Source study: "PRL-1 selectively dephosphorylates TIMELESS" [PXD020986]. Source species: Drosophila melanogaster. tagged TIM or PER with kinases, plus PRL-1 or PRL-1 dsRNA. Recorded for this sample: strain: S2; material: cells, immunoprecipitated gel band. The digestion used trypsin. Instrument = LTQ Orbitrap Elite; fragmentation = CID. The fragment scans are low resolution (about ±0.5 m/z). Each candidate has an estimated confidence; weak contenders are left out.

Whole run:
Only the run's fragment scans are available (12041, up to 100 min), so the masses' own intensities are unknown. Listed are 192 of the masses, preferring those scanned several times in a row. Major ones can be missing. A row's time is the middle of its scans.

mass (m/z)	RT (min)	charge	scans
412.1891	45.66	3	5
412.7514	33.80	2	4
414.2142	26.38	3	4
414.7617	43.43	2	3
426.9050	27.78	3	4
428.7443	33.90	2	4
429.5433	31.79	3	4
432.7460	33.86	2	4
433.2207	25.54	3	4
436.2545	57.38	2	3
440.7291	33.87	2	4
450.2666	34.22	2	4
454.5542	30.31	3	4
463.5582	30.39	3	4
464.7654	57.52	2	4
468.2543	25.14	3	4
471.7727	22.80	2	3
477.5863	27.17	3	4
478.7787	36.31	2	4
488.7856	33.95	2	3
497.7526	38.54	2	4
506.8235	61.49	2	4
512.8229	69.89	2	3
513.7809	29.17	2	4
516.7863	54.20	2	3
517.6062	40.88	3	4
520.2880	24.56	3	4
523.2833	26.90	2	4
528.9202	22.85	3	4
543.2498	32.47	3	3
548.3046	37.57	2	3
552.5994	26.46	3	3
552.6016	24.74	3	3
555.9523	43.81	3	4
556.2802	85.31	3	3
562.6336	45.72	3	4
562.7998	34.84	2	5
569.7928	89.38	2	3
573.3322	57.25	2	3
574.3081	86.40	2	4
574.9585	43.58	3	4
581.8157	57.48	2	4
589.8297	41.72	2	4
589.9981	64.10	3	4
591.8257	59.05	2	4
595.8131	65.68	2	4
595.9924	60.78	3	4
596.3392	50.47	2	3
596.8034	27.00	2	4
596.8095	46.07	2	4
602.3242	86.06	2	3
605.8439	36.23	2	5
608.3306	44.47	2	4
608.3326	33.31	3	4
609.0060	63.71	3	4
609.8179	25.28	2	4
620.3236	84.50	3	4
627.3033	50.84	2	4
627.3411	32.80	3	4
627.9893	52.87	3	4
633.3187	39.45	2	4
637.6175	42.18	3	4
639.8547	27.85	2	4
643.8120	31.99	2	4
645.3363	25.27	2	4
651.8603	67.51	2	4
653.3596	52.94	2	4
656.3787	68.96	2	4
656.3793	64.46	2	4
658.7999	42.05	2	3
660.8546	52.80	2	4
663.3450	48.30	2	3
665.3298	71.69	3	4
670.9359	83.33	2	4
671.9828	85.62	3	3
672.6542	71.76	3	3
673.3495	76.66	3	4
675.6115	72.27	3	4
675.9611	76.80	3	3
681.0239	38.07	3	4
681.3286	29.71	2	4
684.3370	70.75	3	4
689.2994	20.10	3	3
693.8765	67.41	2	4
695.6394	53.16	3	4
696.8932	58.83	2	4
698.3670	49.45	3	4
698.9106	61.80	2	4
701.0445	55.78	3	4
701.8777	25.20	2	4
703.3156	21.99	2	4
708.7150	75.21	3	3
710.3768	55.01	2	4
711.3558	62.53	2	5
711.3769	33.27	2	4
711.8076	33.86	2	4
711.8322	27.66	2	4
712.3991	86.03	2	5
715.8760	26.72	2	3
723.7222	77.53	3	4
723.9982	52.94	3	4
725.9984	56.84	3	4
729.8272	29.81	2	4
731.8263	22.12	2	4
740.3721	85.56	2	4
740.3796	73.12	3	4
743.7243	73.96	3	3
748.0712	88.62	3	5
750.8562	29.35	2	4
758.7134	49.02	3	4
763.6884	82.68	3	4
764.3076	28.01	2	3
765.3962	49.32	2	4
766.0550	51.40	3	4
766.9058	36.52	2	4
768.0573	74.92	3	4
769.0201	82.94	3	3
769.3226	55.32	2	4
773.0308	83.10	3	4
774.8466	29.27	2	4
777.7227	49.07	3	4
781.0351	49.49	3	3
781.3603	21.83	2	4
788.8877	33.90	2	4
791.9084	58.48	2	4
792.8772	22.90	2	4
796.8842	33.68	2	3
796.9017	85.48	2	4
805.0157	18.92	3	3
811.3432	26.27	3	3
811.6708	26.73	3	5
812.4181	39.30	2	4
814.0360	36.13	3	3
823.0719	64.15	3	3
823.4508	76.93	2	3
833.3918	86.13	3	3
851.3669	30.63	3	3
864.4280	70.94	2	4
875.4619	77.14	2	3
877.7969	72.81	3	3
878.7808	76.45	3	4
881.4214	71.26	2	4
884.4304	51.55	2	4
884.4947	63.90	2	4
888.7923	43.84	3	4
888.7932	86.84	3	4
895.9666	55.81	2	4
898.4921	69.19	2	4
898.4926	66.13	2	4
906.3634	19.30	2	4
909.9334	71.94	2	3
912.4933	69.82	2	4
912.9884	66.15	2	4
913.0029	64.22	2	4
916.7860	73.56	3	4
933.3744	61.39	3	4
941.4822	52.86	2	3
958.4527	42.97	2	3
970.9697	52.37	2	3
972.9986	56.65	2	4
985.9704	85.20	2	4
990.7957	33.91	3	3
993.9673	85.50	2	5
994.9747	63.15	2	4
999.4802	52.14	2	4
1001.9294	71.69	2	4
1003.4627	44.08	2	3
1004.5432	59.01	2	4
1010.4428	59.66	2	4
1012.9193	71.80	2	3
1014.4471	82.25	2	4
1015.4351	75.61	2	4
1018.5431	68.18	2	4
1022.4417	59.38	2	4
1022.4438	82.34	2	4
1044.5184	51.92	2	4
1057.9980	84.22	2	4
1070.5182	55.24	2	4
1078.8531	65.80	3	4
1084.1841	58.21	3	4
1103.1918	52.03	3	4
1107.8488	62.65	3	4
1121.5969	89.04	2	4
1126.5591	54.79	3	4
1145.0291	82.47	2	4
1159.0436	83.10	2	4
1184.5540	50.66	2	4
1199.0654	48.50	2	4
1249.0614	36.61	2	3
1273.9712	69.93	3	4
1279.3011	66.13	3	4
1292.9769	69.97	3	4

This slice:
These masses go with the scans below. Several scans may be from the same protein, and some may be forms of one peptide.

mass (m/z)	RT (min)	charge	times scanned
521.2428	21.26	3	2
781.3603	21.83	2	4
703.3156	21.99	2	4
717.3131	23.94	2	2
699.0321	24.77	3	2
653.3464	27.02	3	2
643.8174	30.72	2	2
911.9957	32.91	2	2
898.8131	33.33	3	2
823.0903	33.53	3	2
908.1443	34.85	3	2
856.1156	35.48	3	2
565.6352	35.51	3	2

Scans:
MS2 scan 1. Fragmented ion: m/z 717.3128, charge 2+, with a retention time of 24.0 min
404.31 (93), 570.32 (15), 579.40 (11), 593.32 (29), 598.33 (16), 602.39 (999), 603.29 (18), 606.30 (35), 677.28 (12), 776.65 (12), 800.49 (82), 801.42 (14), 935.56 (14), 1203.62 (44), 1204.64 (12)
What each peak is: y3 = 404.31, y12-18^2 = 593.32, y12^2 = 602.39, y5 = 606.30, a9 = 800.49, y12 = 1203.62, y12 iso1 = 1204.64
Likeliest peptide: TEPGSS(+27.99)AAVSDPC(+57.02)K (very low); else TEPGS(+27.99)SAAVSDPC(+57.02)K (very low)
The fragments leave the site open.

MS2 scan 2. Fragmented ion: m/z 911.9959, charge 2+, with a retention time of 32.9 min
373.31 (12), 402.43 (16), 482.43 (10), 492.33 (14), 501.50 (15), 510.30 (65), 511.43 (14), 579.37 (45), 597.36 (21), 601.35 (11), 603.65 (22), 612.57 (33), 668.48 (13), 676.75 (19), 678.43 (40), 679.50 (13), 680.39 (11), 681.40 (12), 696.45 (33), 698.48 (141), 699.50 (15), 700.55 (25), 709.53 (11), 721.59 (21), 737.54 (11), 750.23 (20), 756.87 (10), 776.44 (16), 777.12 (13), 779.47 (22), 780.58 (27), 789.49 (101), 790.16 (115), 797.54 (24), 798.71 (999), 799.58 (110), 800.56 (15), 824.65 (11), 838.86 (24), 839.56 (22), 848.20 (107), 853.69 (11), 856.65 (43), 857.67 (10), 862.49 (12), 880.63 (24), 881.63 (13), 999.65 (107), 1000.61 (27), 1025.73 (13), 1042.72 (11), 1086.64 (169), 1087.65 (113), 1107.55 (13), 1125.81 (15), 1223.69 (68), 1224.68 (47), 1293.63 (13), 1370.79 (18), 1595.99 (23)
What each peak is: y11^2 = 612.57, y6 = 698.48, y6 iso1 = 699.50, y13^2 = 721.59, y15-18^2 = 789.49, y15^2 = 798.71, y16^2 = 848.20, y9 = 999.65, y9 iso1 = 1000.61, y10 = 1086.64, y10 iso1 = 1087.65, y11 = 1223.69, y11 iso1 = 1224.68, y15 = 1595.99
Likeliest peptide: KVPGAFHSVTTPAQVQR (very high)

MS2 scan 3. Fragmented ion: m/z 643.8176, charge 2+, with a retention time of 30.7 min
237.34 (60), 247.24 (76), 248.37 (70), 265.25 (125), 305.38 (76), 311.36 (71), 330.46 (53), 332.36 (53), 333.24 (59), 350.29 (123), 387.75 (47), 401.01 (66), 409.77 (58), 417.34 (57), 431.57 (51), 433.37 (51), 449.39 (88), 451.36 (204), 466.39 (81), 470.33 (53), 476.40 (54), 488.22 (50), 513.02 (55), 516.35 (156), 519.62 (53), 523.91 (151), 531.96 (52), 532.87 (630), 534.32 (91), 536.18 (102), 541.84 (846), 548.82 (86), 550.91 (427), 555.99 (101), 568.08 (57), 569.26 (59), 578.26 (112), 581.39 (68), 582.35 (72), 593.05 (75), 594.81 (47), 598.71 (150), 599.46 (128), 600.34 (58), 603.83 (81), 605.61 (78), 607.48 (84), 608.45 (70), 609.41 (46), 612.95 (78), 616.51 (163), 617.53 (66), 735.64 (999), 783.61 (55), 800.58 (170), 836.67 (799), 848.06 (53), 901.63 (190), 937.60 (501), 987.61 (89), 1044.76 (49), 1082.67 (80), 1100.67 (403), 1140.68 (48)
What each peak is: b3-18 = 332.36, b3 = 350.29, b4-18 = 433.37, y4-17 = 449.39, b4 = 451.36, y4 = 466.39, b5-18 = 534.32, y10-18^2 = 541.84, y10^2 = 550.91, y6-18 = 616.51, y6-18 iso1 = 617.53, y7 = 735.64, y8 = 836.67, y9 = 937.60, y10-18 = 1082.67, y10 = 1100.67, b11 = 1140.68
Likeliest peptide: SVYTTTPASMTK (very high)

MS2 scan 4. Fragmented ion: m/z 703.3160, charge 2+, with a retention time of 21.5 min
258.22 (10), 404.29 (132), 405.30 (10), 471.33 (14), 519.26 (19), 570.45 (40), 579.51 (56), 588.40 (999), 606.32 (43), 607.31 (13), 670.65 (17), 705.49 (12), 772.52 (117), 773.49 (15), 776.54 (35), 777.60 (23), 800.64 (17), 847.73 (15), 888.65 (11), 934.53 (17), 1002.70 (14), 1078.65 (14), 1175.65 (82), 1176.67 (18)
What each peak is: y3 = 404.29, y3 iso1 = 405.30, y12-18^2 = 579.51, y12^2 = 588.40, y5 = 606.32, y5 iso1 = 607.31, y6 = 705.49, a9 = 772.52, y7 = 776.54, y12 = 1175.65, y12 iso1 = 1176.67
Likeliest peptide: TEPGSSAAVSDPC(+57.02)K (very high)

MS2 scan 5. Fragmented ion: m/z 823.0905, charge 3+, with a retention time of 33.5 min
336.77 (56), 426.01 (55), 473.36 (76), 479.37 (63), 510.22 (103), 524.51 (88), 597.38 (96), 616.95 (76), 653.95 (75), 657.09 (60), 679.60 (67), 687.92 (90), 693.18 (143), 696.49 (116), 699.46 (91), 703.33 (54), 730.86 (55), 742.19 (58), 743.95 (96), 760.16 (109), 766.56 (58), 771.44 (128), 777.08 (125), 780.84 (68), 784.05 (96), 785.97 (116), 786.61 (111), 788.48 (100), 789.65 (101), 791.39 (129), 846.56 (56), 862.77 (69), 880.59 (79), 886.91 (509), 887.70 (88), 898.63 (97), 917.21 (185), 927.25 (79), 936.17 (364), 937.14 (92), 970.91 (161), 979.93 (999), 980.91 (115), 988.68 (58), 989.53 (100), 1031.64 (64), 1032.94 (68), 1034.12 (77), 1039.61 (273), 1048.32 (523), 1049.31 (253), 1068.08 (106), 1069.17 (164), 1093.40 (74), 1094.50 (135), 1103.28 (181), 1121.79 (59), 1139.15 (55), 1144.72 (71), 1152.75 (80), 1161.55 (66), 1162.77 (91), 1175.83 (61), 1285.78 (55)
What each peak is: y5-18 = 473.36, b5 = 510.22, b6 = 597.38, b7 = 696.49, b15^2 = 789.65, y17^2 = 886.91, b9 = 898.63, y18^2 = 936.17, y19^2 = 979.93, y20^2 = 1048.32, b21^2 = 1068.08, y21^2 = 1121.79
Likeliest peptide: PGAFHSVTTPAQVQRPSSQSASVK (high)

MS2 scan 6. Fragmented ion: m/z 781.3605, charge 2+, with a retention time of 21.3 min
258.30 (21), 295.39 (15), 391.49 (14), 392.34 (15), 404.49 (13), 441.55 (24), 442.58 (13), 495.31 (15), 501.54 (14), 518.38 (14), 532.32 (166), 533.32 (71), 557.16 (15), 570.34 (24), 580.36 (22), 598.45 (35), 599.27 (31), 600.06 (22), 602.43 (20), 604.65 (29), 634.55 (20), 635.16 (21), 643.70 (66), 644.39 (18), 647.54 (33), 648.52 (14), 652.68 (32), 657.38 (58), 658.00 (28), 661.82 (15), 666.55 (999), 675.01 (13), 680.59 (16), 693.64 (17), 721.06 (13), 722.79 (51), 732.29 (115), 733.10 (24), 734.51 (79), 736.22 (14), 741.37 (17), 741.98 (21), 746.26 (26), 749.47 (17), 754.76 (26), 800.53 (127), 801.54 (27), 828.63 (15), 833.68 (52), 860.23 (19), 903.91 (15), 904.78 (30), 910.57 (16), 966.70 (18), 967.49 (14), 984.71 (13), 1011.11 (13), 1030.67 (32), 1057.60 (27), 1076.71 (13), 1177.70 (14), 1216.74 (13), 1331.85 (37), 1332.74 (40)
What each peak is: y2-17 = 258.30, y4 = 532.32, y4 iso1 = 533.32, y5 = 647.54, y5 iso1 = 648.52, y13^2 = 666.55, y6 = 734.51, a9 = 800.53, y7 = 833.68, y8 = 904.78, b11 = 1030.67, y13 = 1331.85
Likeliest peptide: TEPGSS(+27.99)AAVSDPC(+57.02)KK (low); else TEPGS(+27.99)SAAVSDPC(+57.02)KK (low)
The fragments leave the site open.

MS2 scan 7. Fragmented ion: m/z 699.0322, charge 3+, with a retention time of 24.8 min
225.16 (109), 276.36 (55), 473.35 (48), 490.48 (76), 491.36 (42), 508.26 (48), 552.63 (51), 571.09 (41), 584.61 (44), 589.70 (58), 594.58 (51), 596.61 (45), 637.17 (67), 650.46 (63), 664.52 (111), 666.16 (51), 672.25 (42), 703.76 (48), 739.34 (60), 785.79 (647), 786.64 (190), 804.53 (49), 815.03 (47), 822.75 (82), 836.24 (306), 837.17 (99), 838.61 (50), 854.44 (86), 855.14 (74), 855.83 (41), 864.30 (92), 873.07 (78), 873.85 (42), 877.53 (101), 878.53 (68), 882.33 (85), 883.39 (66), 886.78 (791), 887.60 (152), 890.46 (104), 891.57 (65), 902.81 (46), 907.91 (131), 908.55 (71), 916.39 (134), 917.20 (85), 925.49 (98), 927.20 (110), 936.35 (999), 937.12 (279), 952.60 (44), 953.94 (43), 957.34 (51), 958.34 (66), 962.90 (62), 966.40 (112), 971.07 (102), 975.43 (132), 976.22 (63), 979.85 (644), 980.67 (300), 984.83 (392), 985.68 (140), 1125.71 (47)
Compared with scan 5, the neutral mass is about 372.17 Da lighter. Shared peaks include that scan's y17^2, y18^2 and y19^2. Moved by the same mass, divided by the ion's charge: that scan's b6 to 225.16 (b2 here), b21^2 to 882.33 (b17^2 here).
What each peak is: b2 = 225.16, y5-18 = 473.35, b5-18 = 508.26, y15^2 = 785.79, y16^2 = 836.24, y17-18^2 = 877.53, b17^2 = 882.33, y17^2 = 886.78, y9 = 890.46, y9 iso1 = 891.57, b18-18^2 = 916.39, b18^2 = 925.49, y18-18^2 = 927.20, y18^2 = 936.35, b19-18^2 or b19-17^2 = 966.40, b19^2 = 975.43, y19^2 = 979.85
Likeliest peptide: HSVTTPAQVQRPSSQSASVK (very high)

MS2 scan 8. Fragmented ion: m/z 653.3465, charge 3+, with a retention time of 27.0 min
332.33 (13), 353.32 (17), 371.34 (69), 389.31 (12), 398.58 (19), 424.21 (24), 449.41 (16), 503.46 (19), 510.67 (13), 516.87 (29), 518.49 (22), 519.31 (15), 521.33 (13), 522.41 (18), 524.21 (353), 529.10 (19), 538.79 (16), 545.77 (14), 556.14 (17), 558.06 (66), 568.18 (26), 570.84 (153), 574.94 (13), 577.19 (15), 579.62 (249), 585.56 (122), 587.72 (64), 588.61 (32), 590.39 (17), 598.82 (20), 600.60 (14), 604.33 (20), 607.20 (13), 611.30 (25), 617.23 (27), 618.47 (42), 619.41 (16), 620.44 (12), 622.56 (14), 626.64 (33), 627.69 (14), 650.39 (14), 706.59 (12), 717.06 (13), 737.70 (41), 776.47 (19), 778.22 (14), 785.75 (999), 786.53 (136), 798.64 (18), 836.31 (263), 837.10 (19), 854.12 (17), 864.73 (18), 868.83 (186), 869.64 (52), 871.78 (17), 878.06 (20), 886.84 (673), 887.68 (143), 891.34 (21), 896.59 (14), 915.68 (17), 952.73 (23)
Relative to scan 7, the neutral mass is about 137.06 Da lighter. The peaks in common include scan 7's y15^2, y16^2 and y17^2.
What each peak is: b4-18 = 371.34, y10^2 or y15^3 = 524.21, y11-17^2 = 579.62, y17-18^3 = 585.56, y11^2 = 587.72, y15^2 = 785.75, y16^2 = 836.31, y17^2 = 886.84
Likeliest peptide: SVTTPAQVQRPSSQSASVK (moderate)

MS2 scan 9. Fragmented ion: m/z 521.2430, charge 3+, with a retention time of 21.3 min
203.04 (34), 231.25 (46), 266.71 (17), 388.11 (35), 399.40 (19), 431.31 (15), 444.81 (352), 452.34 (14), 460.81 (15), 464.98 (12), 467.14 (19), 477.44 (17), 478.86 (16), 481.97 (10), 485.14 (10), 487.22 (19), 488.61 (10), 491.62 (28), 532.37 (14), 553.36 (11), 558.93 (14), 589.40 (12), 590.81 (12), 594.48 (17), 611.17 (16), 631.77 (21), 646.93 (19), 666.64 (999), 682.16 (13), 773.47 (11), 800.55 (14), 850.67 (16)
What each peak is: a2 = 203.04, b2 = 231.25, y13^3 = 444.81, y13^2 = 666.64
Likeliest peptide: TEPGSSAAVS(+27.99)DPC(+57.02)KK (low); else TEPGS(+27.99)SAAVSDPC(+57.02)KK (very low); else TEPGSS(+27.99)AAVSDPC(+57.02)KK (very low)
The fragments leave the site open.

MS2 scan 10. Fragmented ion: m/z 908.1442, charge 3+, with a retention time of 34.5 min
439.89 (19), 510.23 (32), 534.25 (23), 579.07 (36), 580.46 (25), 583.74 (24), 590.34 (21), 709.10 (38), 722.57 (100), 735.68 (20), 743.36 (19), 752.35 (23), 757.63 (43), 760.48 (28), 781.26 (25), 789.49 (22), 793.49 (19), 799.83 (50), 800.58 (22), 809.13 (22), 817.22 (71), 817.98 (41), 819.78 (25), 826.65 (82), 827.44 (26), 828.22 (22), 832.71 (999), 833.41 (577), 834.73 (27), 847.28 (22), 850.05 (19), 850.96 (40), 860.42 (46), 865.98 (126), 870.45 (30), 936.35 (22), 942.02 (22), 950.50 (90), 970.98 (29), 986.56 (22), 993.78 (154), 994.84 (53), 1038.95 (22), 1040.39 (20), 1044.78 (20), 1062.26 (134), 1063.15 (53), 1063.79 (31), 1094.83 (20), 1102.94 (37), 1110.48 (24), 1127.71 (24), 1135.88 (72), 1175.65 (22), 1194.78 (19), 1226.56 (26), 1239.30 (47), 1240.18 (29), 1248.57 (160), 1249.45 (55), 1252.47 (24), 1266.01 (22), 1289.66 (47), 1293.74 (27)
What each peak is: b24^3 or y24-18^3 = 826.65, y24^3 = 832.71, y18^2 = 950.50, y19^2 = 993.78, y20^2 = 1062.26, y24^2 = 1248.57, b13 = 1293.74
Likeliest peptide: KVPGAFHSVTTPAQVQRPSSQS(+27.99)ASVK (very low); else KVPGAFHSVTTPAQVQRPSSQSAS(+27.99)VK (very low); else KVPGAFHSVTTPAQVQRPSS(+27.99)QSASVK (very low); else KVPGAFHSVTTPAQVQRPS(+27.99)SQSASVK (very low)
The fragments leave the site open.

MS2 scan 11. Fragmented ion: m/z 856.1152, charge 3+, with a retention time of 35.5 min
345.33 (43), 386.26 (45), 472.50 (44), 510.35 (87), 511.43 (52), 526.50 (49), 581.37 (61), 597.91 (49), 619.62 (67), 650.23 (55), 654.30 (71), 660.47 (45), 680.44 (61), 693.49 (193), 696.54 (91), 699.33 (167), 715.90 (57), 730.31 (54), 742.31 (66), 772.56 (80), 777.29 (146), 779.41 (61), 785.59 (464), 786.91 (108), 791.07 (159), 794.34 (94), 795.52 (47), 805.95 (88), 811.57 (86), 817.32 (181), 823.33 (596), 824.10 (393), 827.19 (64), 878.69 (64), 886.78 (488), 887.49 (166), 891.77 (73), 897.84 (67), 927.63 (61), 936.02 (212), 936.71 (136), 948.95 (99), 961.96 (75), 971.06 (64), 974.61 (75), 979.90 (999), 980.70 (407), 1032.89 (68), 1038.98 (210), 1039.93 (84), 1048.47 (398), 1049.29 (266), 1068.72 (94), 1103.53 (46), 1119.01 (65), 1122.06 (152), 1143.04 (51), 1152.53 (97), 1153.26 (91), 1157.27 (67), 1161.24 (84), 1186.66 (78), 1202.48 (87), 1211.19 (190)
Against scan 5, the neutral mass is about 99.07 Da heavier. The peaks in common include scan 5's y17^2, y18^2, y19^2, y20^2 and y21^2. Shifted by that mass: that scan's b6 to 696.54 (b7 here).
What each peak is: y4-18 = 386.26, a6 = 581.37, b7 = 696.54, y20^3 = 699.33, b8-18 or y15-17^2 = 777.29, y15^2 = 785.59, y23^3 = 791.07, y24^3 = 823.33, y17^2 = 886.78, b17^2 = 887.49, y18^2 = 936.02, b19^2 = 974.61, y19^2 = 979.90, b20^2 or y20-18^2 = 1038.98, y20^2 = 1048.47, y21^2 = 1122.06, b23-17^2 or b23-18^2 = 1152.53, y22^2 = 1157.27, b23^2 = 1161.24
Likeliest peptide: VPGAFHSVTTPAQVQRPSSQSASVK (high)

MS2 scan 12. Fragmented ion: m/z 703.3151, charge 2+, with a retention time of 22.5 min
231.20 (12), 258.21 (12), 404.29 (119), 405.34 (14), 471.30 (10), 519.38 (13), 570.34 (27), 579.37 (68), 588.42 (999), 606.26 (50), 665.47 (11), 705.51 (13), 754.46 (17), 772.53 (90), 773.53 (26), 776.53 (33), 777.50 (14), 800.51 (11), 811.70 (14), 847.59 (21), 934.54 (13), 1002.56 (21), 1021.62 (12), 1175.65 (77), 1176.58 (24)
The same precursor as scan 4. Shared peaks include scan 4's y3, y5, y6, y7, y12 and y12^2.
What each peak is: b2 = 231.20, y3 = 404.29, y3 iso1 = 405.34, y4 = 519.38, y12-18^2 = 579.37, y12^2 = 588.42, y5 = 606.26, y6 = 705.51, a9 = 772.53, y7 = 776.53, y7 iso1 = 777.50, b9 = 800.51, y8 = 847.59, b11 = 1002.56, y12 = 1175.65, y12 iso1 = 1176.58
Likeliest peptide: TEPGSSAAVSDPC(+57.02)K (very high)

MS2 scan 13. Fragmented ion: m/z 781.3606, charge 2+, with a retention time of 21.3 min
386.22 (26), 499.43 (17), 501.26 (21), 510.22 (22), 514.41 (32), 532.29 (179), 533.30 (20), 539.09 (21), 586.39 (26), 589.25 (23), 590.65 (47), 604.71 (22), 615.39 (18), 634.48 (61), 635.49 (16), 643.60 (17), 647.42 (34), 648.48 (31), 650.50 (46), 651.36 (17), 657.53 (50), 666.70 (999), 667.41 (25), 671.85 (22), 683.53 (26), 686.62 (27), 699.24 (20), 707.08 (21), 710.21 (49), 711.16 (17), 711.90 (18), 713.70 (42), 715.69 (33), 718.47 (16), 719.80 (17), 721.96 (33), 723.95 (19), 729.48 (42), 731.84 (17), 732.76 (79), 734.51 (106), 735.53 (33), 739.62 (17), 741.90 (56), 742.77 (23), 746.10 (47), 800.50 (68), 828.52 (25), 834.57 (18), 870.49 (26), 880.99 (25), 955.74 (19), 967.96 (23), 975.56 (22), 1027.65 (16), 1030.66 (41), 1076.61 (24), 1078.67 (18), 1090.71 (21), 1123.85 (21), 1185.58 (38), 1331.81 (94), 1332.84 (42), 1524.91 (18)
What each peak is: y4-18 = 514.41, y4 = 532.29, y4 iso1 = 533.30, y5 = 647.42, y13^2 = 666.70, b8 = 729.48, y6 = 734.51, y6 iso1 = 735.53, a9 = 800.50, b9 = 828.52, y9 = 975.56, b11 = 1030.66, y10 = 1090.71, y13 = 1331.81, y13 iso1 = 1332.84
Likeliest peptide: TEPGSS(+27.99)AAVSDPC(+57.02)KK (moderate); else TEPGS(+27.99)SAAVSDPC(+57.02)KK (very low)
The fragments leave the site open.

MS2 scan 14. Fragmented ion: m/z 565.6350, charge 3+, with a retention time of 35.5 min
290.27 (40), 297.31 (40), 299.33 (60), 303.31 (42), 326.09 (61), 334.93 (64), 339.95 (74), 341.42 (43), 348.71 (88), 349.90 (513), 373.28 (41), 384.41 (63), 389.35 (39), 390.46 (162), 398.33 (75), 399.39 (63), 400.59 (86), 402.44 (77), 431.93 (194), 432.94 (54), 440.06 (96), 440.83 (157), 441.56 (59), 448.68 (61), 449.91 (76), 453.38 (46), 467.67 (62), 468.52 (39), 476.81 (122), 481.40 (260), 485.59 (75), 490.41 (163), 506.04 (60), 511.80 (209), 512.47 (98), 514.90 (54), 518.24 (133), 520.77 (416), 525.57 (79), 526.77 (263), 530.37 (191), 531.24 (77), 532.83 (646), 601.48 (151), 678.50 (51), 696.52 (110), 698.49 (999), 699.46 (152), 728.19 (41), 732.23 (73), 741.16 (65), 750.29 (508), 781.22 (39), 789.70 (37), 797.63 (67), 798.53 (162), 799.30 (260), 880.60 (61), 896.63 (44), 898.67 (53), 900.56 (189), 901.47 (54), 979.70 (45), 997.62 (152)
Against scan 11, this peptide measures about 871.44 Da lighter. The peaks in common include that scan's b7. Shifted by that mass, divided by the ion's charge: that scan's y15^2 to 349.90 (y6^2 here), y24^3 to 532.83 (y15^3 here).
What each peak is: a4 = 297.31, y2 = 303.31, b7^2 = 348.71, y6^2 = 349.90, b8^2 = 398.33, y7^2 = 400.59, y3 = 402.44, b9-18^2 = 440.06, y13^3 = 481.40, b10-18^2 = 490.41, y4-18 = 512.47, y4 = 530.37, y4 iso1 = 531.24, y15^3 = 532.83, y5 = 601.48, b7-18 = 678.50, b7 = 696.52, y6 = 698.49, y6 iso1 = 699.46, y14^2 = 750.29, y15^2 = 798.53, b9 = 896.63, y8 = 900.56, y8 iso1 = 901.47, b10 = 997.62
Likeliest peptide: VPGAFHSVTTPAQVQR (very high)

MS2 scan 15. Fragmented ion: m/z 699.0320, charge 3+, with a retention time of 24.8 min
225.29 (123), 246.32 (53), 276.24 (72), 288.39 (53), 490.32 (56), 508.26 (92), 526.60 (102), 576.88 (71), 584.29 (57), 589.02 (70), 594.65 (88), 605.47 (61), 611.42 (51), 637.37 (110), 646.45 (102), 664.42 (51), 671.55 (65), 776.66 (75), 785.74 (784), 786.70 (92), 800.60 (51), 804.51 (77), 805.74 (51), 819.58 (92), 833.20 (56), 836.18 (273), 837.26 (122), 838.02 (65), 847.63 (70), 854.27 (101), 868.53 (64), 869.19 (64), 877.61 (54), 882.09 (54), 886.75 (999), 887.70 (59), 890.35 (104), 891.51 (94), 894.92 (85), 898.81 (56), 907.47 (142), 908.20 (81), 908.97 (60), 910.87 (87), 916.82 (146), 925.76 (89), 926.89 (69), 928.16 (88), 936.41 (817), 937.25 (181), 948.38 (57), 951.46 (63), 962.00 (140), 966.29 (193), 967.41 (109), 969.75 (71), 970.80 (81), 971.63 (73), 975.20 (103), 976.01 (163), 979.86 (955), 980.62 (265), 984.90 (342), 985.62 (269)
The same precursor as scan 7 and at about the same time. Recurring here: scan 7's b17^2, b18^2, b19^2, y15^2, y16^2, y17^2, y18^2 and y19^2.
What each peak is: b2 = 225.29, b5 = 526.60, b11-18^2 = 594.65, b6-18 = 605.47, y12^2 = 637.37, y15^2 = 785.74, b8-18 = 804.51, y16^2 = 836.18, b17^2 = 882.09, y17^2 = 886.75, b18-18^2 = 916.82, b18^2 = 925.76, y18^2 = 936.41, b19-18^2 = 966.29, y19-18^2 = 970.80, b19^2 = 975.20, y19^2 = 979.86
Likeliest peptide: HSVTTPAQVQRPSSQSASVK (very high)

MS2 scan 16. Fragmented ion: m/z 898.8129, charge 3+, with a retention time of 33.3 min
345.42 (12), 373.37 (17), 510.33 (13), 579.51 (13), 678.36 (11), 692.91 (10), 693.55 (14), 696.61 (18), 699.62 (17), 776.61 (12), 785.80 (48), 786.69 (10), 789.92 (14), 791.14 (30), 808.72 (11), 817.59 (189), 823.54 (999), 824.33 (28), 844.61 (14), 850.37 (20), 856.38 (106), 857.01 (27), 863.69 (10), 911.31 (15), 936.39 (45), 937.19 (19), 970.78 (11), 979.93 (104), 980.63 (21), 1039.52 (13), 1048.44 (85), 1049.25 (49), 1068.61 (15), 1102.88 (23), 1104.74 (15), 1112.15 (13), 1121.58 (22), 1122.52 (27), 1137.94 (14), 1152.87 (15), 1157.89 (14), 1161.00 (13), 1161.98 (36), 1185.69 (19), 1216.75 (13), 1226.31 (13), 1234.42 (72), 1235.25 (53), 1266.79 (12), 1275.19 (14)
Against scan 11, the neutral mass is about 128.09 Da heavier. Shared peaks include that scan's y15^2, y18^2, y19^2, y20^2, y21^2, y23^3 and y24^3.
What each peak is: y15^2 = 785.80, y23^3 = 791.14, y24^3 = 823.54, y25^3 = 856.38, y18^2 = 936.39, y19^2 = 979.93, y20^2 = 1048.44, b21^2 = 1102.88, y21^2 = 1121.58, y24^2 = 1234.42
Likeliest peptide: KVPGAFHSVTTPAQVQRPSSQSASVK (high)

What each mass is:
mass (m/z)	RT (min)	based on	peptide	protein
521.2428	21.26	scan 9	TEPGSSAAVS(+27.99)DPC(+57.02)KK (site uncertain)	per
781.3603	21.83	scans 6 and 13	TEPGSS(+27.99)AAVSDPC(+57.02)KK (site uncertain)	per
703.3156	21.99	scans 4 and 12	TEPGSSAAVSDPC(+57.02)K	per
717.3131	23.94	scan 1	TEPGSS(+27.99)AAVSDPC(+57.02)K (only a guess)	per, if the peptide is right
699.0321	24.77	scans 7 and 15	HSVTTPAQVQRPSSQSASVK	per
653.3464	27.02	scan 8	SVTTPAQVQRPSSQSASVK (uncertain)	per, if the peptide is right
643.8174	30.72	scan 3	SVYTTTPASMTK	per
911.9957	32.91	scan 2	KVPGAFHSVTTPAQVQR	per
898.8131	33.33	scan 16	KVPGAFHSVTTPAQVQRPSSQSASVK	per
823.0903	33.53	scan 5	PGAFHSVTTPAQVQRPSSQSASVK	per
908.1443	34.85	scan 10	KVPGAFHSVTTPAQVQRPSSQS(+27.99)ASVK (only a guess)	per, if the peptide is right
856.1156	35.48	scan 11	VPGAFHSVTTPAQVQRPSSQSASVK	per
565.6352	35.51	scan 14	VPGAFHSVTTPAQVQR	per

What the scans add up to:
- Scans 2, 3, 4, 5, 6, 7, 9, 11, 12, 13, 14, 15 and 16: 9 peptides of Period circadian protein (per, P07663). These scans cover residues 1072-1124 of its 1224 residues. Scans 1, 8 and 10 may belong here too.